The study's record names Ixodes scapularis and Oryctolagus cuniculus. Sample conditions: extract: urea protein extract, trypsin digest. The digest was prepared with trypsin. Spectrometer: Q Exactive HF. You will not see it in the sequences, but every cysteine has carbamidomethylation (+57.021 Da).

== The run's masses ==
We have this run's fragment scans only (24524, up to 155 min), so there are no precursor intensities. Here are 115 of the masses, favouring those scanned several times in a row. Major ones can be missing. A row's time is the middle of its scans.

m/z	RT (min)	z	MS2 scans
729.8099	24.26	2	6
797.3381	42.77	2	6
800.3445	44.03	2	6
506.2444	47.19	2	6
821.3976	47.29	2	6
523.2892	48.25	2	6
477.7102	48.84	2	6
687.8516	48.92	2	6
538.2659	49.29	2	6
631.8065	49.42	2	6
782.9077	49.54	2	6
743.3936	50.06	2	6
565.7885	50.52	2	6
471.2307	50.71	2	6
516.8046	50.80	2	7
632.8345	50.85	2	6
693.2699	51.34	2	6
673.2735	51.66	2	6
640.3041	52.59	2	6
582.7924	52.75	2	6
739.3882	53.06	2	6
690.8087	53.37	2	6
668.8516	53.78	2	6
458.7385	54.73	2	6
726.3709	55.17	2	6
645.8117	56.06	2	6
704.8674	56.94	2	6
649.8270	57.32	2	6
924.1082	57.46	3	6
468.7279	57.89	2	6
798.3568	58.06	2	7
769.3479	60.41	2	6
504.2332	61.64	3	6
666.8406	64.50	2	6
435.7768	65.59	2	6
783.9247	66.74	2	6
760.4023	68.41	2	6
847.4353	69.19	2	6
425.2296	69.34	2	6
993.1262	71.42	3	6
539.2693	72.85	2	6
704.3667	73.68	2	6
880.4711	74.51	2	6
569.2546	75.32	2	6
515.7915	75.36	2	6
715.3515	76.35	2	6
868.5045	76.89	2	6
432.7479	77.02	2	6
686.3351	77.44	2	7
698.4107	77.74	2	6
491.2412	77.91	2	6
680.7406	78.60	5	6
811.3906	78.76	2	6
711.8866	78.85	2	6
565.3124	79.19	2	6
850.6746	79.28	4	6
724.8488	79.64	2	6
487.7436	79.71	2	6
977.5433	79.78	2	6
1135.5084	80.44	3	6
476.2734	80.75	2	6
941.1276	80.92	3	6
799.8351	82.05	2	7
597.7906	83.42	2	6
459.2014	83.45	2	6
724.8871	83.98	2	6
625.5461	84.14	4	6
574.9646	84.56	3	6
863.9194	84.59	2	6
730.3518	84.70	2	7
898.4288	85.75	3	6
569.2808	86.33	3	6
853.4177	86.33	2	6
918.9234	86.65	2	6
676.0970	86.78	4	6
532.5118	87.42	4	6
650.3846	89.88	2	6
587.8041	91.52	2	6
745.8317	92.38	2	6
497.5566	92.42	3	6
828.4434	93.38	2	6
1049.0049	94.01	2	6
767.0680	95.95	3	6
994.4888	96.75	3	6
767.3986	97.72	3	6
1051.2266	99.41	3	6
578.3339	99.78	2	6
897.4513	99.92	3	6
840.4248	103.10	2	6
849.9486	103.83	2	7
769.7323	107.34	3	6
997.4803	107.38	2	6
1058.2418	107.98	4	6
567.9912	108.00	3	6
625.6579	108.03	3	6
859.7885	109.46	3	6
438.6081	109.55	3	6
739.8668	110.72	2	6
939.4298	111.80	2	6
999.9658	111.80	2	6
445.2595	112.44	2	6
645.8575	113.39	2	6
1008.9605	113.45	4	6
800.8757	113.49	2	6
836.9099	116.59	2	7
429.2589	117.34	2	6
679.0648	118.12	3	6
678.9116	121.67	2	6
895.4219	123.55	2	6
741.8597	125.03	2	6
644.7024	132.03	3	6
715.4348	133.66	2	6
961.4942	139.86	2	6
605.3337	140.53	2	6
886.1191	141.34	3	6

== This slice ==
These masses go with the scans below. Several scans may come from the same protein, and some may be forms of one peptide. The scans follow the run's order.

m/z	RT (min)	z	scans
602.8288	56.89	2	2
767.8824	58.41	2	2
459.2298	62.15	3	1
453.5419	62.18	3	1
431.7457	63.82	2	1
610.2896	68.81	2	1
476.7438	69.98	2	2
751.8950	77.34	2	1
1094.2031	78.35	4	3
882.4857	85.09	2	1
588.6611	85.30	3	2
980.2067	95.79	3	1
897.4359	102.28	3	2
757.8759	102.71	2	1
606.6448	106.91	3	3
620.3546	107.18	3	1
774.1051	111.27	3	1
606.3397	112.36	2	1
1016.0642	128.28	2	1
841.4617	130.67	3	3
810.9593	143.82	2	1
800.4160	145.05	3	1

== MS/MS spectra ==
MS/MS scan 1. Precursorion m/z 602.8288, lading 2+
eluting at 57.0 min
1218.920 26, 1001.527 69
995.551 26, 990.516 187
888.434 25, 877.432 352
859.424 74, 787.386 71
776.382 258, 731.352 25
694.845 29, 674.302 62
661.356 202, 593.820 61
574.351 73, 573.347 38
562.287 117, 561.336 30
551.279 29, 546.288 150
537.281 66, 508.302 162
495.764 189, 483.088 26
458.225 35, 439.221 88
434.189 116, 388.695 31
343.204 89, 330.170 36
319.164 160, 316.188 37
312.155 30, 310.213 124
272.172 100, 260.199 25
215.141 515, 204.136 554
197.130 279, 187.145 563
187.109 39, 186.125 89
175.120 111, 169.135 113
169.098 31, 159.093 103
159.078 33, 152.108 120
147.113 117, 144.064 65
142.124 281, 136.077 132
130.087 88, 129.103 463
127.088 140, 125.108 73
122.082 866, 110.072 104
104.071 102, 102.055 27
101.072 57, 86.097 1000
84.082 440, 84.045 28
Sequences that fit:
1) LTLTDVKDDGK | almost certain
Source protein: TEP1-F (A0A4D5RH81)
Peak identities:
1218.920 26 = none, 1001.527 69 = b9
995.551 26 = none, 990.516 187 = y9
888.434 25 = none, 877.432 352 = y8
859.424 74 = y8-H2O, 787.386 71 = none
776.382 258 = y7, 731.352 25 = none
694.845 29 = none, 674.302 62 = none
661.356 202 = y6, 593.820 61 = p-H2O^2
574.351 73 = none, 573.347 38 = none
562.287 117 = y5, 561.336 30 = none
551.279 29 = none, 546.288 150 = y10^2
537.281 66 = y10-H2O^2, 508.302 162 = none
495.764 189 = y9^2, 483.088 26 = none
458.225 35 = internal-DVKD, 439.221 88 = y8^2
434.189 116 = y4, 388.695 31 = y7^2
343.204 89 = none, 330.170 36 = internal-LTD
319.164 160 = y3, 316.188 37 = internal-TLT
312.155 30 = internal-LTD-H2O, 310.213 124 = b3-H2O
272.172 100 = none, 260.199 25 = none
215.141 515 = b2, 204.136 554 = y2
197.130 279 = b2-H2O, 187.145 563 = a2
187.109 39 = y2-NH3, 186.125 89 = y2-H2O
175.120 111 = none, 169.135 113 = none
169.098 31 = none, 159.093 103 = none
159.078 33 = none, 152.108 120 = none
147.113 117 = y1, 144.064 65 = none
142.124 281 = none, 136.077 132 = none
130.087 88 = y1-NH3, 129.103 463 = y1-H2O
127.088 140 = none, 125.108 73 = none
122.082 866 = none, 110.072 104 = none
104.071 102 = none, 102.055 27 = none
101.072 57 = none, 86.097 1000 = imm(L/I)
84.082 440 = imm(K-NH3), 84.045 28 = none

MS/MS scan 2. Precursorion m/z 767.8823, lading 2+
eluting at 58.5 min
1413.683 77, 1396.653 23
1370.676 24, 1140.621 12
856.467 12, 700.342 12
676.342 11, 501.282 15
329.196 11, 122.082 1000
Sequences that fit: no reliable match

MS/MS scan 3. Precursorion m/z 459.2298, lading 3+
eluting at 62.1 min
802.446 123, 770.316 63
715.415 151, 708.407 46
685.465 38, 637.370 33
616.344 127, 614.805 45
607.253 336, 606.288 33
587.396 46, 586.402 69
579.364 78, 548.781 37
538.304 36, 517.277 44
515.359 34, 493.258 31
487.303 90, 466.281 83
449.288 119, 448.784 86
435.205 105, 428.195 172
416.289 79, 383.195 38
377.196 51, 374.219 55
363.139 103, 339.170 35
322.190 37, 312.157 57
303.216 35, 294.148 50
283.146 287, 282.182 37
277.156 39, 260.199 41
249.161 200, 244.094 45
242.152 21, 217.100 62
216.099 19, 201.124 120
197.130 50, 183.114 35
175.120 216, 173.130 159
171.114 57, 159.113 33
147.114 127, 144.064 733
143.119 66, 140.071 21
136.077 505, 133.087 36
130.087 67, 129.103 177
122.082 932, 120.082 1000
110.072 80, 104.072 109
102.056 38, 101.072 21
Sequences that fit:
1) FNENYEIYKR | almost certain
Source protein: TEP1-F (A0A4D5RH81)
Peak identities:
802.446 123 = none, 770.316 63 = none
715.415 151 = none, 708.407 46 = y5
685.465 38 = none, 637.370 33 = none
616.344 127 = none, 614.805 45 = y9^2
607.253 336 = none, 606.288 33 = y9-NH3^2
587.396 46 = none, 586.402 69 = none
579.364 78 = y4, 548.781 37 = y8-H2O^2
538.304 36 = none, 517.277 44 = none
515.359 34 = none, 493.258 31 = y7^2
487.303 90 = none, 466.281 83 = y3
449.288 119 = none, 448.784 86 = none
435.205 105 = none, 428.195 172 = none
416.289 79 = none, 383.195 38 = none
377.196 51 = none, 374.219 55 = none
363.139 103 = none, 339.170 35 = none
322.190 37 = none, 312.157 57 = none
303.216 35 = y2, 294.148 50 = none
283.146 287 = none, 282.182 37 = none
277.156 39 = none, 260.199 41 = none
249.161 200 = none, 244.094 45 = none
242.152 21 = none, 217.100 62 = none
216.099 19 = none, 201.124 120 = none
197.130 50 = none, 183.114 35 = none
175.120 216 = y1, 173.130 159 = none
171.114 57 = none, 159.113 33 = none
147.114 127 = none, 144.064 733 = none
143.119 66 = none, 140.071 21 = none
136.077 505 = imm(Y), 133.087 36 = none
130.087 67 = none, 129.103 177 = none
122.082 932 = none, 120.082 1000 = imm(F)
110.072 80 = none, 104.072 109 = none
102.056 38 = imm(E), 101.072 21 = none

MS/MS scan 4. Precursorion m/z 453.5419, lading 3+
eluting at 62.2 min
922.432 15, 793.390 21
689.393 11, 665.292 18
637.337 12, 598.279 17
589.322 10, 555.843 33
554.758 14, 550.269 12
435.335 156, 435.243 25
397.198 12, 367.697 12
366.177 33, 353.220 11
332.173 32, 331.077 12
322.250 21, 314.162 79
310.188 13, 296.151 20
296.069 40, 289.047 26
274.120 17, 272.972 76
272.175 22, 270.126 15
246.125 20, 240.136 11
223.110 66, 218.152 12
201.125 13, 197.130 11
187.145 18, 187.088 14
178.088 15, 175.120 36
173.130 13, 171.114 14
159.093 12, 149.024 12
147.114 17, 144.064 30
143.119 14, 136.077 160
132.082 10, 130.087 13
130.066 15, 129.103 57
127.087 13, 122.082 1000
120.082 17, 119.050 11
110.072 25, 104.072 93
Sequences that fit:
1) YSWEKDDYPR | almost certain
Source protein: TEP1-F (A0A4D5RH81)
Peak identities:
922.432 15 = y7, 793.390 21 = y6
689.393 11 = none, 665.292 18 = y5
637.337 12 = none, 598.279 17 = y9^2
589.322 10 = none, 555.843 33 = none
554.758 14 = y8^2, 550.269 12 = y4
435.335 156 = none, 435.243 25 = y3
397.198 12 = y6^2, 367.697 12 = none
366.177 33 = none, 353.220 11 = none
332.173 32 = none, 331.077 12 = none
322.250 21 = none, 314.162 79 = none
310.188 13 = none, 296.151 20 = none
296.069 40 = none, 289.047 26 = none
274.120 17 = none, 272.972 76 = none
272.175 22 = y2, 270.126 15 = none
246.125 20 = none, 240.136 11 = none
223.110 66 = a2, 218.152 12 = none
201.125 13 = none, 197.130 11 = none
187.145 18 = none, 187.088 14 = none
178.088 15 = none, 175.120 36 = y1
173.130 13 = none, 171.114 14 = none
159.093 12 = imm(W), 149.024 12 = none
147.114 17 = none, 144.064 30 = none
143.119 14 = none, 136.077 160 = imm(Y)
132.082 10 = none, 130.087 13 = none
130.066 15 = none, 129.103 57 = none
127.087 13 = none, 122.082 1000 = none
120.082 17 = none, 119.050 11 = none
110.072 25 = none, 104.072 93 = none

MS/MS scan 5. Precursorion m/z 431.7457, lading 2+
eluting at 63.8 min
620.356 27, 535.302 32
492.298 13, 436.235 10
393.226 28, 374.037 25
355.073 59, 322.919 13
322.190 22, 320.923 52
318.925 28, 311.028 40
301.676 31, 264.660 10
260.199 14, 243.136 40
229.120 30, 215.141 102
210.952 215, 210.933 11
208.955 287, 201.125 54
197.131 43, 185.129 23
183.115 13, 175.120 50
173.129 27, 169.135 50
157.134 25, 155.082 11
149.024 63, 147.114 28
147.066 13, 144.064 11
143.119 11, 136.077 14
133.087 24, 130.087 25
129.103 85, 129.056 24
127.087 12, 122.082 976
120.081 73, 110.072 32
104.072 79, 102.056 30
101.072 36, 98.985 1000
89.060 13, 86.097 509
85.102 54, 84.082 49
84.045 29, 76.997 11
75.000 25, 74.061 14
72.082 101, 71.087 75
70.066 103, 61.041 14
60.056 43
Sequences that fit:
1) LEQVAFR | almost certain
Source protein: Adenylyl cyclase-associated protein (IscW_ISCW023355, B7QL57)
Peak identities:
620.356 27 = y5, 535.302 32 = none
492.298 13 = y4, 436.235 10 = none
393.226 28 = y3, 374.037 25 = none
355.073 59 = none, 322.919 13 = none
322.190 22 = y2, 320.923 52 = none
318.925 28 = none, 311.028 40 = none
301.676 31 = none, 264.660 10 = none
260.199 14 = none, 243.136 40 = b2
229.120 30 = none, 215.141 102 = a2
210.952 215 = none, 210.933 11 = none
208.955 287 = none, 201.125 54 = none
197.131 43 = none, 185.129 23 = none
183.115 13 = none, 175.120 50 = y1
173.129 27 = none, 169.135 50 = none
157.134 25 = none, 155.082 11 = none
149.024 63 = none, 147.114 28 = none
147.066 13 = none, 144.064 11 = none
143.119 11 = none, 136.077 14 = none
133.087 24 = none, 130.087 25 = none
129.103 85 = none, 129.056 24 = none
127.087 12 = none, 122.082 976 = none
120.081 73 = imm(F), 110.072 32 = none
104.072 79 = none, 102.056 30 = imm(E)
101.072 36 = imm(Q), 98.985 1000 = none
89.060 13 = none, 86.097 509 = imm(L/I)
85.102 54 = none, 84.082 49 = none
84.045 29 = imm(E-H2O), 76.997 11 = none
75.000 25 = none, 74.061 14 = none
72.082 101 = imm(V), 71.087 75 = none
70.066 103 = none, 61.041 14 = none
60.056 43 = none

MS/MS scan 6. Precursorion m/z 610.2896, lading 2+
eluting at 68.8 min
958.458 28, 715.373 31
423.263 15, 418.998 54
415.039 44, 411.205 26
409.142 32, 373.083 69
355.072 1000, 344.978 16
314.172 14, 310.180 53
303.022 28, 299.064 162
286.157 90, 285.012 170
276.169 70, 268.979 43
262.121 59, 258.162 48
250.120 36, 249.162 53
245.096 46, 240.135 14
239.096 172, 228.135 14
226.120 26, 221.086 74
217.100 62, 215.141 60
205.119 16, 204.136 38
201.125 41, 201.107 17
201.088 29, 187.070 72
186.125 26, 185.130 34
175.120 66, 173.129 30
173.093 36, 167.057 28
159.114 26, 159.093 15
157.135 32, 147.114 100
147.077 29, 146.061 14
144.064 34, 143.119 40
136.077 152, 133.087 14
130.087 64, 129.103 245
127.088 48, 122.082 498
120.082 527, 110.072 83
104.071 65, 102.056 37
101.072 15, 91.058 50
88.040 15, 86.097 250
Against scan 3, this peptide measures about 156.10 Da lighter. Moved by the same mass: scan 3's y2 to 147.11 (y1 here), y3 to 310.18 (y2 here), y4 to 423.26 (y3 here).
Sequences that fit:
1) FNENYEIYK | almost certain
Source protein: TEP1-F (A0A4D5RH81)
Peak identities:
958.458 28 = y7, 715.373 31 = y5
423.263 15 = y3, 418.998 54 = none
415.039 44 = none, 411.205 26 = none
409.142 32 = none, 373.083 69 = none
355.072 1000 = none, 344.978 16 = none
314.172 14 = none, 310.180 53 = y2
303.022 28 = none, 299.064 162 = none
286.157 90 = none, 285.012 170 = none
276.169 70 = none, 268.979 43 = none
262.121 59 = b2, 258.162 48 = none
250.120 36 = none, 249.162 53 = none
245.096 46 = b2-NH3, 240.135 14 = none
239.096 172 = none, 228.135 14 = none
226.120 26 = none, 221.086 74 = none
217.100 62 = none, 215.141 60 = none
205.119 16 = none, 204.136 38 = none
201.125 41 = none, 201.107 17 = none
201.088 29 = none, 187.070 72 = none
186.125 26 = none, 185.130 34 = none
175.120 66 = none, 173.129 30 = none
173.093 36 = none, 167.057 28 = none
159.114 26 = none, 159.093 15 = none
157.135 32 = none, 147.114 100 = y1
147.077 29 = none, 146.061 14 = none
144.064 34 = none, 143.119 40 = none
136.077 152 = imm(Y), 133.087 14 = none
130.087 64 = y1-NH3, 129.103 245 = y1-H2O
127.088 48 = none, 122.082 498 = none
120.082 527 = imm(F), 110.072 83 = none
104.071 65 = none, 102.056 37 = imm(E)
101.072 15 = none, 91.058 50 = none
88.040 15 = none, 86.097 250 = imm(L/I)

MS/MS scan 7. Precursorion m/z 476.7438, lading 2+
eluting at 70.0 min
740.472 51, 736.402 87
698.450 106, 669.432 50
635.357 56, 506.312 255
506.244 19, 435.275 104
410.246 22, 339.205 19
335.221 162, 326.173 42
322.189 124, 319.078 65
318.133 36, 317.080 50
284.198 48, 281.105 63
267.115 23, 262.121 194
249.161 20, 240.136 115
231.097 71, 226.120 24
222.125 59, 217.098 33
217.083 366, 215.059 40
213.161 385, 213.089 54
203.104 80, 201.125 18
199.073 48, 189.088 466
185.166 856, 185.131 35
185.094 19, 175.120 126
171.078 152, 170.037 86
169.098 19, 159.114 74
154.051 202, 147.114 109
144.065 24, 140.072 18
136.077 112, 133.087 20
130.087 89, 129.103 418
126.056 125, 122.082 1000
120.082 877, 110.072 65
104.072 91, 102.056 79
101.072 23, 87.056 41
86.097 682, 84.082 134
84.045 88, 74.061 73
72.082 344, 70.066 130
Sequences that fit:
1) SETEALFR | almost certain
Source protein: TEP1-F (A0A4D5RH81)
Peak identities:
740.472 51 = none, 736.402 87 = y6
698.450 106 = none, 669.432 50 = none
635.357 56 = y5, 506.312 255 = y4
506.244 19 = none, 435.275 104 = y3
410.246 22 = none, 339.205 19 = none
335.221 162 = none, 326.173 42 = none
322.189 124 = y2, 319.078 65 = none
318.133 36 = b3, 317.080 50 = none
284.198 48 = none, 281.105 63 = none
267.115 23 = none, 262.121 194 = none
249.161 20 = none, 240.136 115 = none
231.097 71 = none, 226.120 24 = none
222.125 59 = none, 217.098 33 = none
217.083 366 = b2, 215.059 40 = none
213.161 385 = none, 213.089 54 = none
203.104 80 = none, 201.125 18 = none
199.073 48 = b2-H2O, 189.088 466 = a2
185.166 856 = none, 185.131 35 = none
185.094 19 = none, 175.120 126 = y1
171.078 152 = none, 170.037 86 = none
169.098 19 = none, 159.114 74 = none
154.051 202 = none, 147.114 109 = none
144.065 24 = none, 140.072 18 = none
136.077 112 = none, 133.087 20 = none
130.087 89 = none, 129.103 418 = none
126.056 125 = none, 122.082 1000 = none
120.082 877 = imm(F), 110.072 65 = none
104.072 91 = none, 102.056 79 = imm(E)
101.072 23 = none, 87.056 41 = none
86.097 682 = imm(L/I), 84.082 134 = none
84.045 88 = imm(E-H2O), 74.061 73 = imm(T)
72.082 344 = none, 70.066 130 = none

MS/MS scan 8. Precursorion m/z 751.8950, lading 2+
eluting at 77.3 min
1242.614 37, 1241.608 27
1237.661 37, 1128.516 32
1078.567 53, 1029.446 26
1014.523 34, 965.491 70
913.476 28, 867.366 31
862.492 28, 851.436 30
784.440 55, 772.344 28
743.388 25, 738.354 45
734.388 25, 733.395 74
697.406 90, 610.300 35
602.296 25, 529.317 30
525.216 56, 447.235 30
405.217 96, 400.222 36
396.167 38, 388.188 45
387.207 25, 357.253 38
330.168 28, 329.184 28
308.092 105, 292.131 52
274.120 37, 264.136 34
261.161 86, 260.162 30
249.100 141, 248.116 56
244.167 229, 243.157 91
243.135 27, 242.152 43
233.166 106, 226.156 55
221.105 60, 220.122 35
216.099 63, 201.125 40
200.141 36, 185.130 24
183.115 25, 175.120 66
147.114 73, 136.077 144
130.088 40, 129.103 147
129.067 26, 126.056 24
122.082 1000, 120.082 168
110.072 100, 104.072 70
Sequences that fit:
1) QHFEVNEYVLPK | more likely than not
Source protein: TEP1-F (A0A4D5RH81), if the peptide is right
Peak identities:
1242.614 37 = b10-H2O+i, 1241.608 27 = b10-H2O
1237.661 37 = y10, 1128.516 32 = b9-H2O
1078.567 53 = none, 1029.446 26 = b8-H2O
1014.523 34 = none, 965.491 70 = none
913.476 28 = none, 867.366 31 = b7-NH3
862.492 28 = none, 851.436 30 = none
784.440 55 = none, 772.344 28 = none
743.388 25 = none, 738.354 45 = none
734.388 25 = none, 733.395 74 = none
697.406 90 = none, 610.300 35 = none
602.296 25 = none, 529.317 30 = none
525.216 56 = b4-NH3, 447.235 30 = none
405.217 96 = none, 400.222 36 = none
396.167 38 = b3-NH3, 388.188 45 = none
387.207 25 = none, 357.253 38 = y3
330.168 28 = none, 329.184 28 = none
308.092 105 = none, 292.131 52 = none
274.120 37 = none, 264.136 34 = none
261.161 86 = none, 260.162 30 = none
249.100 141 = b2-NH3, 248.116 56 = b2-H2O
244.167 229 = y2, 243.157 91 = none
243.135 27 = none, 242.152 43 = none
233.166 106 = none, 226.156 55 = y2-H2O
221.105 60 = none, 220.122 35 = none
216.099 63 = none, 201.125 40 = none
200.141 36 = none, 185.130 24 = none
183.115 25 = none, 175.120 66 = none
147.114 73 = y1, 136.077 144 = imm(Y)
130.088 40 = y1-NH3, 129.103 147 = y1-H2O
129.067 26 = none, 126.056 24 = none
122.082 1000 = none, 120.082 168 = imm(F)
110.072 100 = imm(H), 104.072 70 = none

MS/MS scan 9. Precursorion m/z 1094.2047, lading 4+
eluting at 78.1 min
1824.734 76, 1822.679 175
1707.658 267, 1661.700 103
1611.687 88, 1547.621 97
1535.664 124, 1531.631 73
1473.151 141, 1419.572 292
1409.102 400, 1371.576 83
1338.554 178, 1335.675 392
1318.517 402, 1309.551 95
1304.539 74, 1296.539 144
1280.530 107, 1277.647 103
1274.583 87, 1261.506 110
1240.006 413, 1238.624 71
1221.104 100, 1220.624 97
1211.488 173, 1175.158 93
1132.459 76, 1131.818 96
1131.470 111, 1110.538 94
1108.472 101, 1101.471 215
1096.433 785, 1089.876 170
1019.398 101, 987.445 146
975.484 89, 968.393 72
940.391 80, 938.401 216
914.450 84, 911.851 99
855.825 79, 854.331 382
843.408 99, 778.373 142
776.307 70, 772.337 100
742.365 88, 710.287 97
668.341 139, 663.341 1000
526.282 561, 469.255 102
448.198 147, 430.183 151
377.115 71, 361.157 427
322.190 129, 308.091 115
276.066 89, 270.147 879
Sequences that fit:
1) TCVSSSCAEATCDKPQIGPQCTLDCQTGCYCDHGFFR | more likely than not
Peak identities:
1824.734 76 = none, 1822.679 175 = y14
1707.658 267 = y13, 1661.700 103 = none
1611.687 88 = none, 1547.621 97 = y12
1535.664 124 = none, 1531.631 73 = none
1473.151 141 = y24^2, 1419.572 292 = y11
1409.102 400 = y23^2, 1371.576 83 = y35^3
1338.554 178 = y34^3, 1335.675 392 = none
1318.517 402 = y10, 1309.551 95 = y33^3
1304.539 74 = none, 1296.539 144 = y21^2
1280.530 107 = y32^3, 1277.647 103 = none
1274.583 87 = none, 1261.506 110 = y9
1240.006 413 = y20^2, 1238.624 71 = none
1221.104 100 = none, 1220.624 97 = none
1211.488 173 = y19^2, 1175.158 93 = none
1132.459 76 = none, 1131.818 96 = none
1131.470 111 = y28^3, 1110.538 94 = none
1108.472 101 = none, 1101.471 215 = y8
1096.433 785 = none, 1089.876 170 = none
1019.398 101 = none, 987.445 146 = none
975.484 89 = none, 968.393 72 = y15^2
940.391 80 = none, 938.401 216 = y7
914.450 84 = none, 911.851 99 = y14^2
855.825 79 = none, 854.331 382 = y13^2
843.408 99 = none, 778.373 142 = y6
776.307 70 = none, 772.337 100 = none
742.365 88 = none, 710.287 97 = y11^2
668.341 139 = none, 663.341 1000 = y5
526.282 561 = y4, 469.255 102 = y3
448.198 147 = b4, 430.183 151 = b4-H2O
377.115 71 = internal-TCD, 361.157 427 = b3
322.190 129 = y2, 308.091 115 = none
276.066 89 = internal-CD, 270.147 879 = none

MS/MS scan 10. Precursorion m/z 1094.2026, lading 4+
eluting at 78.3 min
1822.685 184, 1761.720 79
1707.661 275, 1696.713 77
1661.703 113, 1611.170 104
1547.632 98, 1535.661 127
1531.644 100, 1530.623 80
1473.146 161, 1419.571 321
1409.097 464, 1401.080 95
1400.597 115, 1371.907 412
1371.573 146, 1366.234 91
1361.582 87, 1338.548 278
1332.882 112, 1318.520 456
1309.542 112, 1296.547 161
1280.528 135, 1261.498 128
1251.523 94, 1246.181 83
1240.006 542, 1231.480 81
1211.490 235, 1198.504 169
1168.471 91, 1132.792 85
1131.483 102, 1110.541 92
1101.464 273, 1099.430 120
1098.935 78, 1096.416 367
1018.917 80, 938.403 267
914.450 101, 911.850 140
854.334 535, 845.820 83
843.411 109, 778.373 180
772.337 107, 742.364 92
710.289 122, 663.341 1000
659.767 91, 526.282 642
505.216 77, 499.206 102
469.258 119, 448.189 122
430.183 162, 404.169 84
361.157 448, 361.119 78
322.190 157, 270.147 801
Sequences that fit:
1) TCVSSSCAEATCDKPQIGPQCTLDCQTGCYCDHGFFR | more likely than not
Peak identities:
1822.685 184 = y14, 1761.720 79 = none
1707.661 275 = y13, 1696.713 77 = y28^2
1661.703 113 = none, 1611.170 104 = none
1547.632 98 = y12, 1535.661 127 = none
1531.644 100 = none, 1530.623 80 = none
1473.146 161 = y24^2, 1419.571 321 = y11
1409.097 464 = y23^2, 1401.080 95 = none
1400.597 115 = y23-NH3^2, 1371.907 412 = y35^3+i
1371.573 146 = y35^3, 1366.234 91 = none
1361.582 87 = none, 1338.548 278 = y34^3
1332.882 112 = none, 1318.520 456 = y10
1309.542 112 = y33^3, 1296.547 161 = y21^2
1280.528 135 = y32^3, 1261.498 128 = y9
1251.523 94 = y31^3, 1246.181 83 = none
1240.006 542 = y20^2, 1231.480 81 = y20-NH3^2
1211.490 235 = y19^2, 1198.504 169 = none
1168.471 91 = none, 1132.792 85 = none
1131.483 102 = y28^3, 1110.541 92 = none
1101.464 273 = y8, 1099.430 120 = y17^2+i
1098.935 78 = y17^2, 1096.416 367 = none
1018.917 80 = y16^2, 938.403 267 = y7
914.450 101 = none, 911.850 140 = y14^2
854.334 535 = y13^2, 845.820 83 = y13-NH3^2
843.411 109 = none, 778.373 180 = y6
772.337 107 = none, 742.364 92 = none
710.289 122 = y11^2, 663.341 1000 = y5
659.767 91 = y10^2, 526.282 642 = y4
505.216 77 = none, 499.206 102 = none
469.258 119 = y3, 448.189 122 = b4
430.183 162 = b4-H2O, 404.169 84 = none
361.157 448 = b3, 361.119 78 = internal-CAE
322.190 157 = y2, 270.147 801 = none

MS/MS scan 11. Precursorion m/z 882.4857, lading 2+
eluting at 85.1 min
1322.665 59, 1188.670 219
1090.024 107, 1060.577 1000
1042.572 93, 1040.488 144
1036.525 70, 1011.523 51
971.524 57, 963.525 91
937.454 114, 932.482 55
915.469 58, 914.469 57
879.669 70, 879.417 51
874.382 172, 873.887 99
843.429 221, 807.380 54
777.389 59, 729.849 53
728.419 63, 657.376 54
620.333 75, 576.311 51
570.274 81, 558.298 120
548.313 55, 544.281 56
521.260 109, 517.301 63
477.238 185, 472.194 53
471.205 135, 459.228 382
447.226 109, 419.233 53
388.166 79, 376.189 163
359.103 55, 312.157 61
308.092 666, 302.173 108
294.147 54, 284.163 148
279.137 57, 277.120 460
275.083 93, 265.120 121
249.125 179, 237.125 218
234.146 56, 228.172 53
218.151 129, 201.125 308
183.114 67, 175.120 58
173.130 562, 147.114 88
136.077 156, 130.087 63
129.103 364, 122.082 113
Sequences that fit:
1) FEVTVKPPSYVLADAK | almost certain
Source protein: TEP1-F (A0A4D5RH81)
Peak identities:
1322.665 59 = none, 1188.670 219 = y11
1090.024 107 = none, 1060.577 1000 = y10
1042.572 93 = y10-H2O, 1040.488 144 = none
1036.525 70 = none, 1011.523 51 = none
971.524 57 = none, 963.525 91 = y9
937.454 114 = none, 932.482 55 = none
915.469 58 = none, 914.469 57 = none
879.669 70 = none, 879.417 51 = none
874.382 172 = none, 873.887 99 = none
843.429 221 = none, 807.380 54 = none
777.389 59 = none, 729.849 53 = none
728.419 63 = none, 657.376 54 = none
620.333 75 = none, 576.311 51 = b5
570.274 81 = none, 558.298 120 = b5-H2O
548.313 55 = a5, 544.281 56 = internal-PPSYV
521.260 109 = none, 517.301 63 = y5
477.238 185 = b4, 472.194 53 = none
471.205 135 = none, 459.228 382 = b4-H2O
447.226 109 = internal-PSYV, 419.233 53 = none
388.166 79 = none, 376.189 163 = b3
359.103 55 = none, 312.157 61 = none
308.092 666 = none, 302.173 108 = none
294.147 54 = none, 284.163 148 = none
279.137 57 = none, 277.120 460 = b2
275.083 93 = none, 265.120 121 = none
249.125 179 = a2, 237.125 218 = none
234.146 56 = none, 228.172 53 = internal-VK
218.151 129 = y2, 201.125 308 = y2-NH3
183.114 67 = none, 175.120 58 = none
173.130 562 = none, 147.114 88 = y1
136.077 156 = imm(Y), 130.087 63 = y1-NH3
129.103 364 = y1-H2O, 122.082 113 = none
Probably co-isolated: TVTYVADETGFHADVVTSEVGTESK (3+, m/z 881.43): 234.15 -> y2; 302.17 -> b3; 521.26 -> y5; 620.33 -> y6; 879.42 -> b8; 937.45 -> y9; 1036.53 -> y10

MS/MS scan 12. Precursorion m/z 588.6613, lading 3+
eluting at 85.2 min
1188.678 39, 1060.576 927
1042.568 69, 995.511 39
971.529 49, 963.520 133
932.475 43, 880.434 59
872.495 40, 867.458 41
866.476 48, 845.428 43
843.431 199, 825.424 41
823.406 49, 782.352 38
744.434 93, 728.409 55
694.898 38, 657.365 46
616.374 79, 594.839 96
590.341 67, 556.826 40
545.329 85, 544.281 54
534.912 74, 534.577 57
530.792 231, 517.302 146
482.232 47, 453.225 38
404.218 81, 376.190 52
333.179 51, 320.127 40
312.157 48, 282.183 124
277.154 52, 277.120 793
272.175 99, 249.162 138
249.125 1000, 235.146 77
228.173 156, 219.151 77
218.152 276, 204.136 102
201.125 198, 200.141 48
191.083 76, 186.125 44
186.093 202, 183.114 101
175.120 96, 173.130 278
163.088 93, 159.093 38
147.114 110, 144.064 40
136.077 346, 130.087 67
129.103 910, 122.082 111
The same neutral mass as scan 11, in a different charge state and at about the same time. The peaks in common include that scan's b2, b3, y1, y2, y5, y9, y10 and y11.
Sequences that fit:
1) FEVTVKPPSYVLADAK | almost certain
Source protein: TEP1-F (A0A4D5RH81)
Peak identities:
1188.678 39 = y11, 1060.576 927 = y10
1042.568 69 = y10-H2O, 995.511 39 = none
971.529 49 = none, 963.520 133 = y9
932.475 43 = none, 880.434 59 = none
872.495 40 = none, 867.458 41 = none
866.476 48 = y8, 845.428 43 = none
843.431 199 = none, 825.424 41 = none
823.406 49 = none, 782.352 38 = none
744.434 93 = y14^2, 728.409 55 = none
694.898 38 = y13^2, 657.365 46 = internal-PPSYVL
616.374 79 = y6, 594.839 96 = y11^2
590.341 67 = none, 556.826 40 = none
545.329 85 = none, 544.281 54 = internal-PPSYV
534.912 74 = none, 534.577 57 = none
530.792 231 = y10^2, 517.302 146 = y5
482.232 47 = none, 453.225 38 = none
404.218 81 = y4, 376.190 52 = b3
333.179 51 = y3, 320.127 40 = none
312.157 48 = none, 282.183 124 = none
277.154 52 = none, 277.120 793 = b2
272.175 99 = none, 249.162 138 = none
249.125 1000 = a2, 235.146 77 = none
228.173 156 = internal-VK, 219.151 77 = none
218.152 276 = y2, 204.136 102 = none
201.125 198 = y2-NH3, 200.141 48 = y2-H2O
191.083 76 = none, 186.125 44 = none
186.093 202 = none, 183.114 101 = none
175.120 96 = none, 173.130 278 = none
163.088 93 = none, 159.093 38 = none
147.114 110 = y1, 144.064 40 = none
136.077 346 = imm(Y), 130.087 67 = y1-NH3
129.103 910 = y1-H2O, 122.082 111 = none

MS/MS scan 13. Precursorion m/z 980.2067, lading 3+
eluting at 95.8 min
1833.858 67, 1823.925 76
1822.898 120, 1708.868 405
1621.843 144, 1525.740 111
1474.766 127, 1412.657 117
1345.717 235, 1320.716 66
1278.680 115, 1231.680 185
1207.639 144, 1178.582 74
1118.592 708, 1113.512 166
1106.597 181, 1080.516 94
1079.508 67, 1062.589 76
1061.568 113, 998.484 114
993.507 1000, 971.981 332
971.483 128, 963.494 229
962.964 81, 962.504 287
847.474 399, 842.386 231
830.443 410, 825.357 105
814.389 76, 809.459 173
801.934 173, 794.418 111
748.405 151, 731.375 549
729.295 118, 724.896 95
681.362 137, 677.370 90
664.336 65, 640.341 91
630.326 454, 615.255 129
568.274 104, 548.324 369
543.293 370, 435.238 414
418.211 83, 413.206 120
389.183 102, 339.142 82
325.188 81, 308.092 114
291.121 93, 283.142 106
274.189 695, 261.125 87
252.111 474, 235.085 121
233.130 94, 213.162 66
Sequences that fit:
1) VLPINNELKPVTDVQATIYVTSPGDVR | highly likely
Source protein: TEP1-F (A0A4D5RH81)
Peak identities:
1833.858 67 = none, 1823.925 76 = none
1822.898 120 = none, 1708.868 405 = none
1621.843 144 = none, 1525.740 111 = none
1474.766 127 = none, 1412.657 117 = none
1345.717 235 = none, 1320.716 66 = none
1278.680 115 = y12, 1231.680 185 = none
1207.639 144 = y11, 1178.582 74 = none
1118.592 708 = none, 1113.512 166 = none
1106.597 181 = y10, 1080.516 94 = none
1079.508 67 = none, 1062.589 76 = none
1061.568 113 = none, 998.484 114 = none
993.507 1000 = y9, 971.981 332 = none
971.483 128 = none, 963.494 229 = none
962.964 81 = none, 962.504 287 = none
847.474 399 = none, 842.386 231 = none
830.443 410 = y8, 825.357 105 = none
814.389 76 = none, 809.459 173 = none
801.934 173 = none, 794.418 111 = none
748.405 151 = none, 731.375 549 = y7
729.295 118 = none, 724.896 95 = none
681.362 137 = internal-PINNEL, 677.370 90 = none
664.336 65 = none, 640.341 91 = none
630.326 454 = y6, 615.255 129 = none
568.274 104 = internal-PINNE, 548.324 369 = none
543.293 370 = y5, 435.238 414 = none
418.211 83 = none, 413.206 120 = internal-PVTD
389.183 102 = none, 339.142 82 = none
325.188 81 = internal-PIN, 308.092 114 = none
291.121 93 = none, 283.142 106 = none
274.189 695 = y2, 261.125 87 = none
252.111 474 = none, 235.085 121 = none
233.130 94 = none, 213.162 66 = b2
Probably co-isolated: HNSFENLGVDVAELPYR (2+, m/z 980.49): 252.11 -> b2; 339.14 -> b3; 435.24 -> y3; 548.32 -> y4; 615.26 -> b5; 677.37 -> y5; 748.41 -> y6; 842.39 -> b7; 847.47 -> y7; 962.50 -> y8; 1061.57 -> y9; 1113.51 -> b10; 1118.59 -> y10; 1231.68 -> y11; 1345.72 -> y12; 1412.66 -> b13; 1474.77 -> y13; 1525.74 -> b14; 1621.84 -> y14; 1708.87 -> y15

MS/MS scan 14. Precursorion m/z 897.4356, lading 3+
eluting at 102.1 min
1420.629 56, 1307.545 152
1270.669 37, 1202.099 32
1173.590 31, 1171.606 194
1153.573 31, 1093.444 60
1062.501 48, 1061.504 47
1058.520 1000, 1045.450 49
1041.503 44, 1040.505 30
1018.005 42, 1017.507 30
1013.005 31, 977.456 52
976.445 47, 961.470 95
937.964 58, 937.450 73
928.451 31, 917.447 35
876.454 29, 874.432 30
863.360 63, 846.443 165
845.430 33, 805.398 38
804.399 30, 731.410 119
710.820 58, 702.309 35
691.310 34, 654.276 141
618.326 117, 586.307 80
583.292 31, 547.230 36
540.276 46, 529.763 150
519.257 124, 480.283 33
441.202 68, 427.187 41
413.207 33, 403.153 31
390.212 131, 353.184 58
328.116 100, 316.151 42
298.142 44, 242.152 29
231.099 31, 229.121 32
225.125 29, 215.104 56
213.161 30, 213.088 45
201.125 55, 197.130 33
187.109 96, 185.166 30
Sequences that fit:
1) DVTEGDGKNEFDLVLPDDLVEGSAR | almost certain
Source protein: a variant or close relative of TEP1-F (A0A4D5RH81)
Peak identities:
1420.629 56 = b13, 1307.545 152 = b12
1270.669 37 = y12, 1202.099 32 = none
1173.590 31 = none, 1171.606 194 = y11
1153.573 31 = none, 1093.444 60 = none
1062.501 48 = none, 1061.504 47 = none
1058.520 1000 = y10, 1045.450 49 = b10
1041.503 44 = y10-NH3, 1040.505 30 = y10-H2O
1018.005 42 = none, 1017.507 30 = none
1013.005 31 = none, 977.456 52 = none
976.445 47 = none, 961.470 95 = y9
937.964 58 = none, 937.450 73 = none
928.451 31 = none, 917.447 35 = none
876.454 29 = none, 874.432 30 = none
863.360 63 = none, 846.443 165 = y8
845.430 33 = none, 805.398 38 = none
804.399 30 = none, 731.410 119 = y7
710.820 58 = b13^2, 702.309 35 = b13-NH3^2
691.310 34 = none, 654.276 141 = b12^2
618.326 117 = y6, 586.307 80 = y11^2
583.292 31 = none, 547.230 36 = none
540.276 46 = none, 529.763 150 = y10^2
519.257 124 = y5, 480.283 33 = none
441.202 68 = internal-LPDD, 427.187 41 = b4-H2O
413.207 33 = none, 403.153 31 = none
390.212 131 = y4, 353.184 58 = none
328.116 100 = internal-PDD, 316.151 42 = b3
298.142 44 = b3-H2O, 242.152 29 = none
231.099 31 = internal-TE, 229.121 32 = internal-DL
225.125 29 = none, 215.104 56 = b2
213.161 30 = internal-LV, 213.088 45 = internal-PD
201.125 55 = internal-VT, 197.130 33 = none
187.109 96 = a2, 185.166 30 = internal-LV-CO

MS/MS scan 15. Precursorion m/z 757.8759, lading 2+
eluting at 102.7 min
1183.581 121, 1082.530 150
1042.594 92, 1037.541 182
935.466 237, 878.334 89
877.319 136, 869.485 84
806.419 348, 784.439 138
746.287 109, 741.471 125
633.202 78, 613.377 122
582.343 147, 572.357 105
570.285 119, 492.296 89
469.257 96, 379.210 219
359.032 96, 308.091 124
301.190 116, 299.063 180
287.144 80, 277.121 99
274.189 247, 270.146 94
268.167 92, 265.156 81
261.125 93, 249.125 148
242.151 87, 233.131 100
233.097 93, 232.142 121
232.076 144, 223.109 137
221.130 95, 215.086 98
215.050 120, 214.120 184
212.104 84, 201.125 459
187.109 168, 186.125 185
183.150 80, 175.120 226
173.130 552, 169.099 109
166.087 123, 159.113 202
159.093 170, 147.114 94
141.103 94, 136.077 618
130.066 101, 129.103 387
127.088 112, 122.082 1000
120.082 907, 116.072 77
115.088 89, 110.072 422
Sequences that fit:
1) SLMTFEGEQIFGR | almost certain
Source protein: NTF2-related export protein (A0A4D5S084)
Peak identities:
1183.581 121 = y10, 1082.530 150 = y9
1042.594 92 = none, 1037.541 182 = none
935.466 237 = y8, 878.334 89 = none
877.319 136 = none, 869.485 84 = none
806.419 348 = y7, 784.439 138 = none
746.287 109 = none, 741.471 125 = none
633.202 78 = none, 613.377 122 = none
582.343 147 = none, 572.357 105 = none
570.285 119 = none, 492.296 89 = y4
469.257 96 = none, 379.210 219 = y3
359.032 96 = none, 308.091 124 = none
301.190 116 = none, 299.063 180 = none
287.144 80 = none, 277.121 99 = none
274.189 247 = none, 270.146 94 = none
268.167 92 = none, 265.156 81 = none
261.125 93 = none, 249.125 148 = none
242.151 87 = none, 233.131 100 = none
233.097 93 = none, 232.142 121 = y2
232.076 144 = none, 223.109 137 = none
221.130 95 = none, 215.086 98 = none
215.050 120 = none, 214.120 184 = none
212.104 84 = none, 201.125 459 = b2
187.109 168 = none, 186.125 185 = none
183.150 80 = none, 175.120 226 = y1
173.130 552 = a2, 169.099 109 = none
166.087 123 = none, 159.113 202 = none
159.093 170 = none, 147.114 94 = none
141.103 94 = none, 136.077 618 = none
130.066 101 = none, 129.103 387 = none
127.088 112 = none, 122.082 1000 = none
120.082 907 = imm(F), 116.072 77 = none
115.088 89 = none, 110.072 422 = none

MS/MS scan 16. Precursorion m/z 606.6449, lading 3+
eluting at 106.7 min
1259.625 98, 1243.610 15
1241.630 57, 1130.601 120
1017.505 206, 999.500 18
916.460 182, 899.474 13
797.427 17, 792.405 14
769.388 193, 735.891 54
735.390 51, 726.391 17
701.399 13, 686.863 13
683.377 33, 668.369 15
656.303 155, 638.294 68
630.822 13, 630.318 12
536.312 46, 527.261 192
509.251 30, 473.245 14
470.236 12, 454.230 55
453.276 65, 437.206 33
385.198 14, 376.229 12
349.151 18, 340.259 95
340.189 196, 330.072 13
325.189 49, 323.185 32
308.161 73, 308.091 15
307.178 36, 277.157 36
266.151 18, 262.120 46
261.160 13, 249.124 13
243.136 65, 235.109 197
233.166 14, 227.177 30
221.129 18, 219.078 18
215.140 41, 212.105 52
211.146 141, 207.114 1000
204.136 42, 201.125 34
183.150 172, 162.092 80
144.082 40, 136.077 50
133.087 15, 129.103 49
Sequences that fit:
1) SFNPLELTFLEGEHGK | almost certain
Source protein: TEP1-F (A0A4D5RH81)
Peak identities:
1259.625 98 = y11, 1243.610 15 = none
1241.630 57 = y11-H2O, 1130.601 120 = y10
1017.505 206 = y9, 999.500 18 = y9-H2O
916.460 182 = y8, 899.474 13 = none
797.427 17 = none, 792.405 14 = y14^2
769.388 193 = y7, 735.891 54 = y13^2+i
735.390 51 = y13^2, 726.391 17 = y13-H2O^2
701.399 13 = none, 686.863 13 = y12^2
683.377 33 = none, 668.369 15 = none
656.303 155 = y6, 638.294 68 = y6-H2O
630.822 13 = y11^2+i, 630.318 12 = y11^2
536.312 46 = none, 527.261 192 = y5
509.251 30 = y9^2, 473.245 14 = none
470.236 12 = y4, 454.230 55 = internal-NPLE
453.276 65 = internal-PLEL, 437.206 33 = none
385.198 14 = y7^2, 376.229 12 = none
349.151 18 = b3, 340.259 95 = none
340.189 196 = internal-PLE, 330.072 13 = none
325.189 49 = internal-NPL, 323.185 32 = y3-H2O
308.161 73 = none, 308.091 15 = none
307.178 36 = none, 277.157 36 = none
266.151 18 = none, 262.120 46 = internal-FN
261.160 13 = internal-FL, 249.124 13 = internal-TF
243.136 65 = internal-LE, 235.109 197 = b2
233.166 14 = internal-FL-CO, 227.177 30 = none
221.129 18 = internal-TF-CO, 219.078 18 = none
215.140 41 = internal-LT, 212.105 52 = internal-NP
211.146 141 = internal-PL, 207.114 1000 = a2
204.136 42 = y2, 201.125 34 = none
183.150 172 = internal-PL-CO, 162.092 80 = none
144.082 40 = none, 136.077 50 = none
133.087 15 = none, 129.103 49 = y1-H2O

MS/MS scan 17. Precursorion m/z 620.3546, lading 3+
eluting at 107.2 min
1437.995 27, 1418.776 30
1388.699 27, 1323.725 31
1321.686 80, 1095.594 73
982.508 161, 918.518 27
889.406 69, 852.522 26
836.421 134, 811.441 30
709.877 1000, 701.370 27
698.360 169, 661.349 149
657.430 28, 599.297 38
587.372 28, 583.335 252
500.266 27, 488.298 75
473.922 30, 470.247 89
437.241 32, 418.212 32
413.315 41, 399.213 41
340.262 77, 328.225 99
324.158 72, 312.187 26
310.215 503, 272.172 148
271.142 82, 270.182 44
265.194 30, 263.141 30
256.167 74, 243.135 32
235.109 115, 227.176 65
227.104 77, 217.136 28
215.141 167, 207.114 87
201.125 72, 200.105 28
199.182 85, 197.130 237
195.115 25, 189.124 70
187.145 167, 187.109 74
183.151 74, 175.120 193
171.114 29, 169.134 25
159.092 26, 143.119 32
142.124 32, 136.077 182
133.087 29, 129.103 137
Sequences that fit:
1) LTLLPPELGNLDLASHR | almost certain
Source protein: Ras suppressor protein 1 (8023994, B7P3B9)
Peak identities:
1437.995 27 = none, 1418.776 30 = none
1388.699 27 = none, 1323.725 31 = none
1321.686 80 = y12, 1095.594 73 = y10
982.508 161 = y9, 918.518 27 = none
889.406 69 = none, 852.522 26 = none
836.421 134 = none, 811.441 30 = y7
709.877 1000 = y13^2, 701.370 27 = y13-NH3^2
698.360 169 = y6, 661.349 149 = y12^2
657.430 28 = none, 599.297 38 = none
587.372 28 = none, 583.335 252 = y5
500.266 27 = none, 488.298 75 = none
473.922 30 = none, 470.247 89 = y4
437.241 32 = internal-LPPE, 418.212 32 = none
413.315 41 = none, 399.213 41 = y3
340.262 77 = none, 328.225 99 = b3
324.158 72 = internal-PPE, 312.187 26 = none
310.215 503 = b3-H2O, 272.172 148 = none
271.142 82 = none, 270.182 44 = none
265.194 30 = none, 263.141 30 = none
256.167 74 = none, 243.135 32 = internal-EL
235.109 115 = none, 227.176 65 = internal-LL
227.104 77 = internal-PE, 217.136 28 = none
215.141 167 = b2, 207.114 87 = none
201.125 72 = none, 200.105 28 = y3^2
199.182 85 = internal-LL-CO, 197.130 237 = b2-H2O
195.115 25 = internal-PP, 189.124 70 = none
187.145 167 = a2, 187.109 74 = none
183.151 74 = none, 175.120 193 = y1
171.114 29 = internal-LG, 169.134 25 = none
159.092 26 = none, 143.119 32 = internal-LG-CO
142.124 32 = none, 136.077 182 = none
133.087 29 = none, 129.103 137 = none

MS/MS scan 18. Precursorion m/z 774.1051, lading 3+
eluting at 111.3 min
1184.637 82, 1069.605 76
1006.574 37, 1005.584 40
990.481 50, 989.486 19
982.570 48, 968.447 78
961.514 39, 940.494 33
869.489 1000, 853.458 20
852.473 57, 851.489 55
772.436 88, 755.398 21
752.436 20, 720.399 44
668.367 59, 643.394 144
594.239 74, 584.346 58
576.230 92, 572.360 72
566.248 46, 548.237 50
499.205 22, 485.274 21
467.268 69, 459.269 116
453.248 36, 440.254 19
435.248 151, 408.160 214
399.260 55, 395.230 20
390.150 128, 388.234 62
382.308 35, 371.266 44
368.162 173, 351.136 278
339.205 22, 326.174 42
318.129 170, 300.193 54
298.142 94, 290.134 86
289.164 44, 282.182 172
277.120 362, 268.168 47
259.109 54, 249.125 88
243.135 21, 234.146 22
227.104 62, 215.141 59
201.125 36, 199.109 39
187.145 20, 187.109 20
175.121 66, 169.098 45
Sequences that fit:
1) VSLVGGAPAVATLDSLPEAIAVNR | almost certain
Source protein: a variant or close relative of TEP1-F (A0A4D5RH81)
Peak identities:
1184.637 82 = y11, 1069.605 76 = y10
1006.574 37 = none, 1005.584 40 = b12-H2O
990.481 50 = none, 989.486 19 = none
982.570 48 = y9, 968.447 78 = none
961.514 39 = y20^2, 940.494 33 = none
869.489 1000 = y8, 853.458 20 = none
852.473 57 = y8-NH3, 851.489 55 = b10
772.436 88 = y7, 755.398 21 = y7-NH3
752.436 20 = b9, 720.399 44 = none
668.367 59 = none, 643.394 144 = y6
594.239 74 = none, 584.346 58 = b7
576.230 92 = none, 572.360 72 = y5
566.248 46 = none, 548.237 50 = none
499.205 22 = none, 485.274 21 = none
467.268 69 = none, 459.269 116 = y4
453.248 36 = none, 440.254 19 = internal-PAVAT
435.248 151 = y8^2, 408.160 214 = none
399.260 55 = b4, 395.230 20 = none
390.150 128 = none, 388.234 62 = y3
382.308 35 = none, 371.266 44 = a4
368.162 173 = none, 351.136 278 = none
339.205 22 = internal-APAV, 326.174 42 = none
318.129 170 = none, 300.193 54 = b3
298.142 94 = internal-PEA, 290.134 86 = none
289.164 44 = y2, 282.182 172 = b3-H2O
277.120 362 = none, 268.168 47 = internal-PAV
259.109 54 = none, 249.125 88 = none
243.135 21 = none, 234.146 22 = none
227.104 62 = internal-PE, 215.141 59 = internal-TL
201.125 36 = internal-SL, 199.109 39 = internal-PE-CO
187.145 20 = internal-TL-CO, 187.109 20 = b2
175.121 66 = y1, 169.098 45 = b2-H2O

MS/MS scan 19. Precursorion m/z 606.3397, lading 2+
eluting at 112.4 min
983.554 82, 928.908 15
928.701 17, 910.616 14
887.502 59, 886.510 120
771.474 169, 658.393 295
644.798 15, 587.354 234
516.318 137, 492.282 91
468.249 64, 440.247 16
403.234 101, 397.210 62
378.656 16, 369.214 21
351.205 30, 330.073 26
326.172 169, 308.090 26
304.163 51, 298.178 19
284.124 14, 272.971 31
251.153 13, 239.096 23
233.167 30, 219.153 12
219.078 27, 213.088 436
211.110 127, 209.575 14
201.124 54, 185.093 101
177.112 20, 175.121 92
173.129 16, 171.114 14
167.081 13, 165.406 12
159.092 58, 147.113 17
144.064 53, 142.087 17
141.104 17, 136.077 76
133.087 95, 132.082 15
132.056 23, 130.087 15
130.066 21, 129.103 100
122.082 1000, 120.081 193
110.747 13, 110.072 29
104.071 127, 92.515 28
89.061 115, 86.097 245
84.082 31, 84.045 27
Sequences that fit:
1) [Acetyl]-SVPDLAALVER | almost certain
Source protein: Adenylyl cyclase-associated protein (IscW_ISCW023355, B7QL57)
Peak identities:
983.554 82 = y9, 928.908 15 = none
928.701 17 = none, 910.616 14 = none
887.502 59 = none, 886.510 120 = y8
771.474 169 = y7, 658.393 295 = y6
644.798 15 = none, 587.354 234 = y5
516.318 137 = y4, 492.282 91 = y9^2
468.249 64 = internal-PDLAA, 440.247 16 = none
403.234 101 = y3, 397.210 62 = internal-PDLA
378.656 16 = none, 369.214 21 = none
351.205 30 = none, 330.073 26 = none
326.172 169 = b3, 308.090 26 = none
304.163 51 = y2, 298.178 19 = a3
284.124 14 = none, 272.971 31 = none
251.153 13 = none, 239.096 23 = none
233.167 30 = none, 219.153 12 = none
219.078 27 = none, 213.088 436 = none
211.110 127 = b2-H2O, 209.575 14 = none
201.124 54 = a2, 185.093 101 = none
177.112 20 = none, 175.121 92 = y1
173.129 16 = none, 171.114 14 = none
167.081 13 = none, 165.406 12 = none
159.092 58 = none, 147.113 17 = none
144.064 53 = none, 142.087 17 = none
141.104 17 = none, 136.077 76 = none
133.087 95 = none, 132.082 15 = none
132.056 23 = none, 130.087 15 = none
130.066 21 = none, 129.103 100 = none
122.082 1000 = none, 120.081 193 = none
110.747 13 = none, 110.072 29 = none
104.071 127 = none, 92.515 28 = none
89.061 115 = none, 86.097 245 = imm(L/I)
84.082 31 = none, 84.045 27 = imm(E-H2O)

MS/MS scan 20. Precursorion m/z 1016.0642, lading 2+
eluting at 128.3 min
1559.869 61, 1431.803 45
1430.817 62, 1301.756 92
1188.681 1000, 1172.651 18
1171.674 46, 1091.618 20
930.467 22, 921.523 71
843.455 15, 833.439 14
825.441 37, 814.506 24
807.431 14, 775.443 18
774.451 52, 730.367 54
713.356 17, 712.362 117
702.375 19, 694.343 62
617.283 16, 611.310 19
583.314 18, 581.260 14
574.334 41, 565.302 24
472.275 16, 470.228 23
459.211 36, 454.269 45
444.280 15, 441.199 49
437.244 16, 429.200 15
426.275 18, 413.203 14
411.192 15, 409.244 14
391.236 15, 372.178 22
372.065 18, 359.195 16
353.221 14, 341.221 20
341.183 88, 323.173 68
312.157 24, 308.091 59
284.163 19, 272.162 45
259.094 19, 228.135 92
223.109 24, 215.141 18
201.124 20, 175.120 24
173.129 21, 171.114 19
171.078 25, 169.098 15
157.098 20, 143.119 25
Sequences that fit:
1) GITSIEEIPGLFSLANLTR | almost certain
Source protein: Ras suppressor protein 1 (8023994, B7P3B9)
Peak identities:
1559.869 61 = y14, 1431.803 45 = none
1430.817 62 = y13, 1301.756 92 = y12
1188.681 1000 = y11, 1172.651 18 = none
1171.674 46 = none, 1091.618 20 = y10
930.467 22 = none, 921.523 71 = y8
843.455 15 = b8, 833.439 14 = none
825.441 37 = b8-H2O, 814.506 24 = none
807.431 14 = none, 775.443 18 = none
774.451 52 = y7, 730.367 54 = b7
713.356 17 = none, 712.362 117 = b7-H2O
702.375 19 = a7, 694.343 62 = none
617.283 16 = none, 611.310 19 = none
583.314 18 = b6-H2O, 581.260 14 = none
574.334 41 = y5, 565.302 24 = none
472.275 16 = b5, 470.228 23 = none
459.211 36 = internal-SIEE, 454.269 45 = b5-H2O
444.280 15 = none, 441.199 49 = none
437.244 16 = none, 429.200 15 = none
426.275 18 = none, 413.203 14 = none
411.192 15 = none, 409.244 14 = none
391.236 15 = none, 372.178 22 = internal-IEE
372.065 18 = none, 359.195 16 = b4
353.221 14 = none, 341.221 20 = none
341.183 88 = b4-H2O, 323.173 68 = none
312.157 24 = none, 308.091 59 = none
284.163 19 = none, 272.162 45 = b3
259.094 19 = internal-EE, 228.135 92 = internal-NL
223.109 24 = none, 215.141 18 = internal-IT
201.124 20 = internal-SI, 175.120 24 = y1
173.129 21 = internal-SI-CO, 171.114 19 = b2
171.078 25 = none, 169.098 15 = none
157.098 20 = none, 143.119 25 = a2

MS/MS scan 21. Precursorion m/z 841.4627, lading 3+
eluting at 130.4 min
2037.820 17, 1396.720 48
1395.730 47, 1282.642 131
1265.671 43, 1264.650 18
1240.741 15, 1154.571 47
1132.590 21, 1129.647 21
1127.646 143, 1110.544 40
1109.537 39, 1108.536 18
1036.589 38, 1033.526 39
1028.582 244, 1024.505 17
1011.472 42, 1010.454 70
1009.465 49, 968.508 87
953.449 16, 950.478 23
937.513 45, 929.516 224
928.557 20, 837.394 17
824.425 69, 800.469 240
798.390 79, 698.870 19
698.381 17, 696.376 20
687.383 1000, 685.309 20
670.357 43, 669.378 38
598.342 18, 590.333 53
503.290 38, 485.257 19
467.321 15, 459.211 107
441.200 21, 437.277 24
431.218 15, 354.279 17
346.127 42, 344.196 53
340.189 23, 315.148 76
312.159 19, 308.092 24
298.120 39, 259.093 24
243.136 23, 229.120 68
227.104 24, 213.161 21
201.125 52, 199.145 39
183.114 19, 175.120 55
Sequences that fit:
1) LSEEPELGLWQIVVELPSQTVR | almost certain
Source protein: TEP1-F (A0A4D5RH81)
Peak identities:
2037.820 17 = none, 1396.720 48 = none
1395.730 47 = b12, 1282.642 131 = b11
1265.671 43 = none, 1264.650 18 = b11-H2O
1240.741 15 = y11, 1154.571 47 = b10
1132.590 21 = none, 1129.647 21 = none
1127.646 143 = y10, 1110.544 40 = none
1109.537 39 = none, 1108.536 18 = none
1036.589 38 = none, 1033.526 39 = none
1028.582 244 = y9, 1024.505 17 = none
1011.472 42 = none, 1010.454 70 = none
1009.465 49 = none, 968.508 87 = b9
953.449 16 = none, 950.478 23 = b9-H2O
937.513 45 = none, 929.516 224 = y8
928.557 20 = none, 837.394 17 = b8-H2O
824.425 69 = none, 800.469 240 = y7
798.390 79 = b7, 698.870 19 = none
698.381 17 = none, 696.376 20 = internal-PELGLW
687.383 1000 = y6, 685.309 20 = b6
670.357 43 = y6-NH3, 669.378 38 = y6-H2O
598.342 18 = none, 590.333 53 = y5
503.290 38 = y4, 485.257 19 = internal-GLWQ
467.321 15 = none, 459.211 107 = b4
441.200 21 = b4-H2O, 437.277 24 = none
431.218 15 = a4, 354.279 17 = none
346.127 42 = internal-SEE, 344.196 53 = y6^2
340.189 23 = internal-PEL, 315.148 76 = internal-WQ
312.159 19 = b3-H2O, 308.092 24 = none
298.120 39 = none, 259.093 24 = internal-EE
243.136 23 = internal-EL, 229.120 68 = internal-VE
227.104 24 = internal-EP, 213.161 21 = internal-IV
201.125 52 = b2, 199.145 39 = internal-VV
183.114 19 = b2-H2O, 175.120 55 = y1

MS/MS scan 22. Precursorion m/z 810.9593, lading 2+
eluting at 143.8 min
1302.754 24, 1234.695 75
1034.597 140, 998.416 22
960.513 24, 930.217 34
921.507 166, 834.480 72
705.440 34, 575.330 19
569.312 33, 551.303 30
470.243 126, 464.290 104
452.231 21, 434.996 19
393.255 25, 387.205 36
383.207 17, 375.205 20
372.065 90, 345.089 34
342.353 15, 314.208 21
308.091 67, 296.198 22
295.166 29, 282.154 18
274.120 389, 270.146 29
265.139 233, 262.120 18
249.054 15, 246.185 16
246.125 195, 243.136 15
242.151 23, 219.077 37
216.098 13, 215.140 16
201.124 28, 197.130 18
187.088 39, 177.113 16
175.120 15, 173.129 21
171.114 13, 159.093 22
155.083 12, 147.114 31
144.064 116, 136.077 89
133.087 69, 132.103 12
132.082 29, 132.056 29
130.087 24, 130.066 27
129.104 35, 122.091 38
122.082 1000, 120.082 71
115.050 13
Sequences that fit:
1) SWLTVLSELQAFVK | almost certain
Source protein: Adenylyl cyclase-associated protein (IscW_ISCW023355, B7QL57)
Peak identities:
1302.754 24 = none, 1234.695 75 = y11
1034.597 140 = y9, 998.416 22 = none
960.513 24 = none, 930.217 34 = none
921.507 166 = y8, 834.480 72 = y7
705.440 34 = y6, 575.330 19 = y5-NH3
569.312 33 = b5-H2O, 551.303 30 = none
470.243 126 = b4-H2O, 464.290 104 = y4
452.231 21 = none, 434.996 19 = none
393.255 25 = y3, 387.205 36 = b3
383.207 17 = none, 375.205 20 = none
372.065 90 = none, 345.089 34 = none
342.353 15 = none, 314.208 21 = internal-LTV
308.091 67 = none, 296.198 22 = internal-LTV-H2O
295.166 29 = none, 282.154 18 = none
274.120 389 = b2, 270.146 29 = none
265.139 233 = none, 262.120 18 = none
249.054 15 = none, 246.185 16 = y2
246.125 195 = a2, 243.136 15 = none
242.151 23 = none, 219.077 37 = none
216.098 13 = none, 215.140 16 = none
201.124 28 = none, 197.130 18 = none
187.088 39 = none, 177.113 16 = none
175.120 15 = none, 173.129 21 = none
171.114 13 = none, 159.093 22 = imm(W)
155.083 12 = none, 147.114 31 = y1
144.064 116 = none, 136.077 89 = none
133.087 69 = none, 132.103 12 = none
132.082 29 = none, 132.056 29 = none
130.087 24 = y1-NH3, 130.066 27 = none
129.104 35 = y1-H2O, 122.091 38 = none
122.082 1000 = none, 120.082 71 = imm(F)
115.050 13 = none

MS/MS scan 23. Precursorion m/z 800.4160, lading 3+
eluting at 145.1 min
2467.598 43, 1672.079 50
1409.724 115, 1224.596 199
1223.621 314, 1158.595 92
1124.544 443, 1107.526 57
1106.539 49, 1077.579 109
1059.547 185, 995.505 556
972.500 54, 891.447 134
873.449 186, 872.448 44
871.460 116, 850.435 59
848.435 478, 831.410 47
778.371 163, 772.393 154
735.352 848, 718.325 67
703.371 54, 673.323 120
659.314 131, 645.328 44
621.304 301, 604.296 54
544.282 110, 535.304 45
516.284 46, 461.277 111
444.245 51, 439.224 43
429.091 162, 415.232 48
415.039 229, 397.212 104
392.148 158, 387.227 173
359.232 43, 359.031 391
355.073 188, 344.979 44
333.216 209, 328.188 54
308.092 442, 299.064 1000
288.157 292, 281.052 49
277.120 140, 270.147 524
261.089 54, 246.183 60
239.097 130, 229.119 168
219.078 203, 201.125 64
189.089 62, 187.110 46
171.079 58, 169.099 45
Sequences that fit:
1) TSVVFEDIVSVVEFINCQSVK | almost certain
Source protein: Adenylyl cyclase-associated protein (IscW_ISCW023355, B7QL57)
Peak identities:
2467.598 43 = none, 1672.079 50 = none
1409.724 115 = y12, 1224.596 199 = none
1223.621 314 = y10, 1158.595 92 = none
1124.544 443 = y9, 1107.526 57 = y9-NH3
1106.539 49 = y9-H2O, 1077.579 109 = none
1059.547 185 = b10-H2O, 995.505 556 = y8
972.500 54 = none, 891.447 134 = b8
873.449 186 = b8-H2O, 872.448 44 = none
871.460 116 = none, 850.435 59 = none
848.435 478 = y7, 831.410 47 = y7-NH3
778.371 163 = b7, 772.393 154 = none
735.352 848 = y6, 718.325 67 = y6-NH3
703.371 54 = none, 673.323 120 = none
659.314 131 = none, 645.328 44 = b6-H2O
621.304 301 = y5, 604.296 54 = none
544.282 110 = none, 535.304 45 = none
516.284 46 = b5-H2O, 461.277 111 = y4
444.245 51 = y4-NH3, 439.224 43 = none
429.091 162 = none, 415.232 48 = none
415.039 229 = none, 397.212 104 = none
392.148 158 = internal-FED, 387.227 173 = b4
359.232 43 = a4, 359.031 391 = none
355.073 188 = none, 344.979 44 = none
333.216 209 = y3, 328.188 54 = internal-DIV
308.092 442 = none, 299.064 1000 = none
288.157 292 = b3, 281.052 49 = none
277.120 140 = internal-FE, 270.147 524 = b3-H2O
261.089 54 = none, 246.183 60 = y2
239.097 130 = none, 229.119 168 = internal-DI
219.078 203 = none, 201.125 64 = internal-DI-CO
189.089 62 = b2, 187.110 46 = internal-SV
171.079 58 = b2-H2O, 169.099 45 = internal-SV-H2O

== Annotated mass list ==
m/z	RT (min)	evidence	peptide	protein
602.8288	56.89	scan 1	LTLTDVKDDGK	TEP1-F (A0A4D5RH81)
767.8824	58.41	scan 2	unassigned	-
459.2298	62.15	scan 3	FNENYEIYKR	TEP1-F (A0A4D5RH81)
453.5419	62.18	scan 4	YSWEKDDYPR	TEP1-F (A0A4D5RH81)
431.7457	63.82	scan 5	LEQVAFR	Adenylyl cyclase-associated protein (B7QL57)
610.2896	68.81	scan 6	FNENYEIYK	TEP1-F (A0A4D5RH81)
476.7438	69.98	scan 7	SETEALFR	TEP1-F (A0A4D5RH81)
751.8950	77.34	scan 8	QHFEVNEYVLPK (uncertain)	TEP1-F (A0A4D5RH81), if the peptide is right
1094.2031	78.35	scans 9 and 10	TCVSSSCAEATCDKPQIGPQCTLDCQTGCYCDHGFFR (uncertain)	-
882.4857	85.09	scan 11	FEVTVKPPSYVLADAK	TEP1-F (A0A4D5RH81)
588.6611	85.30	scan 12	FEVTVKPPSYVLADAK	TEP1-F (A0A4D5RH81)
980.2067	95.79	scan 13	VLPINNELKPVTDVQATIYVTSPGDVR	TEP1-F (A0A4D5RH81)
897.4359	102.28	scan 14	DVTEGDGKNEFDLVLPDDLVEGSAR	a variant or close relative of TEP1-F (A0A4D5RH81)
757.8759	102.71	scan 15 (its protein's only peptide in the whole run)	SLMTFEGEQIFGR	NTF2-related export protein (A0A4D5S084) (rests on one peptide)
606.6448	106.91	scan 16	SFNPLELTFLEGEHGK	TEP1-F (A0A4D5RH81)
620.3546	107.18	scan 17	LTLLPPELGNLDLASHR	Ras suppressor protein 1 (B7P3B9)
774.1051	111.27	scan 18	VSLVGGAPAVATLDSLPEAIAVNR	a variant or close relative of TEP1-F (A0A4D5RH81)
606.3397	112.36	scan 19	[Acetyl]-SVPDLAALVER	Adenylyl cyclase-associated protein (B7QL57)
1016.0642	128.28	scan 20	GITSIEEIPGLFSLANLTR	Ras suppressor protein 1 (B7P3B9)
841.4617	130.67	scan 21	LSEEPELGLWQIVVELPSQTVR	TEP1-F (A0A4D5RH81)
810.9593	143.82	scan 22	SWLTVLSELQAFVK	Adenylyl cyclase-associated protein (B7QL57)
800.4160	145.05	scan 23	TSVVFEDIVSVVEFINCQSVK	Adenylyl cyclase-associated protein (B7QL57)

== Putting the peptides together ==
- Scans 1, 3, 4, 6, 7, 11, 12, 13, 14, 16, 18 and 21: 11 peptides of TEP1-F (A0A4D5RH81) or of its close relatives. Scan 8 may belong here too.
- Scans 5, 19, 22 and 23: 4 peptides of Adenylyl cyclase-associated protein (IscW_ISCW023355, B7QL57). These scans cover residues 2-19, 195-208 and 390-410 of its 487 residues.
- Scans 17 and 20: 2 peptides of Ras suppressor protein 1 (8023994, B7P3B9). These scans cover residues 25-43 and 191-207 of its 273 residues.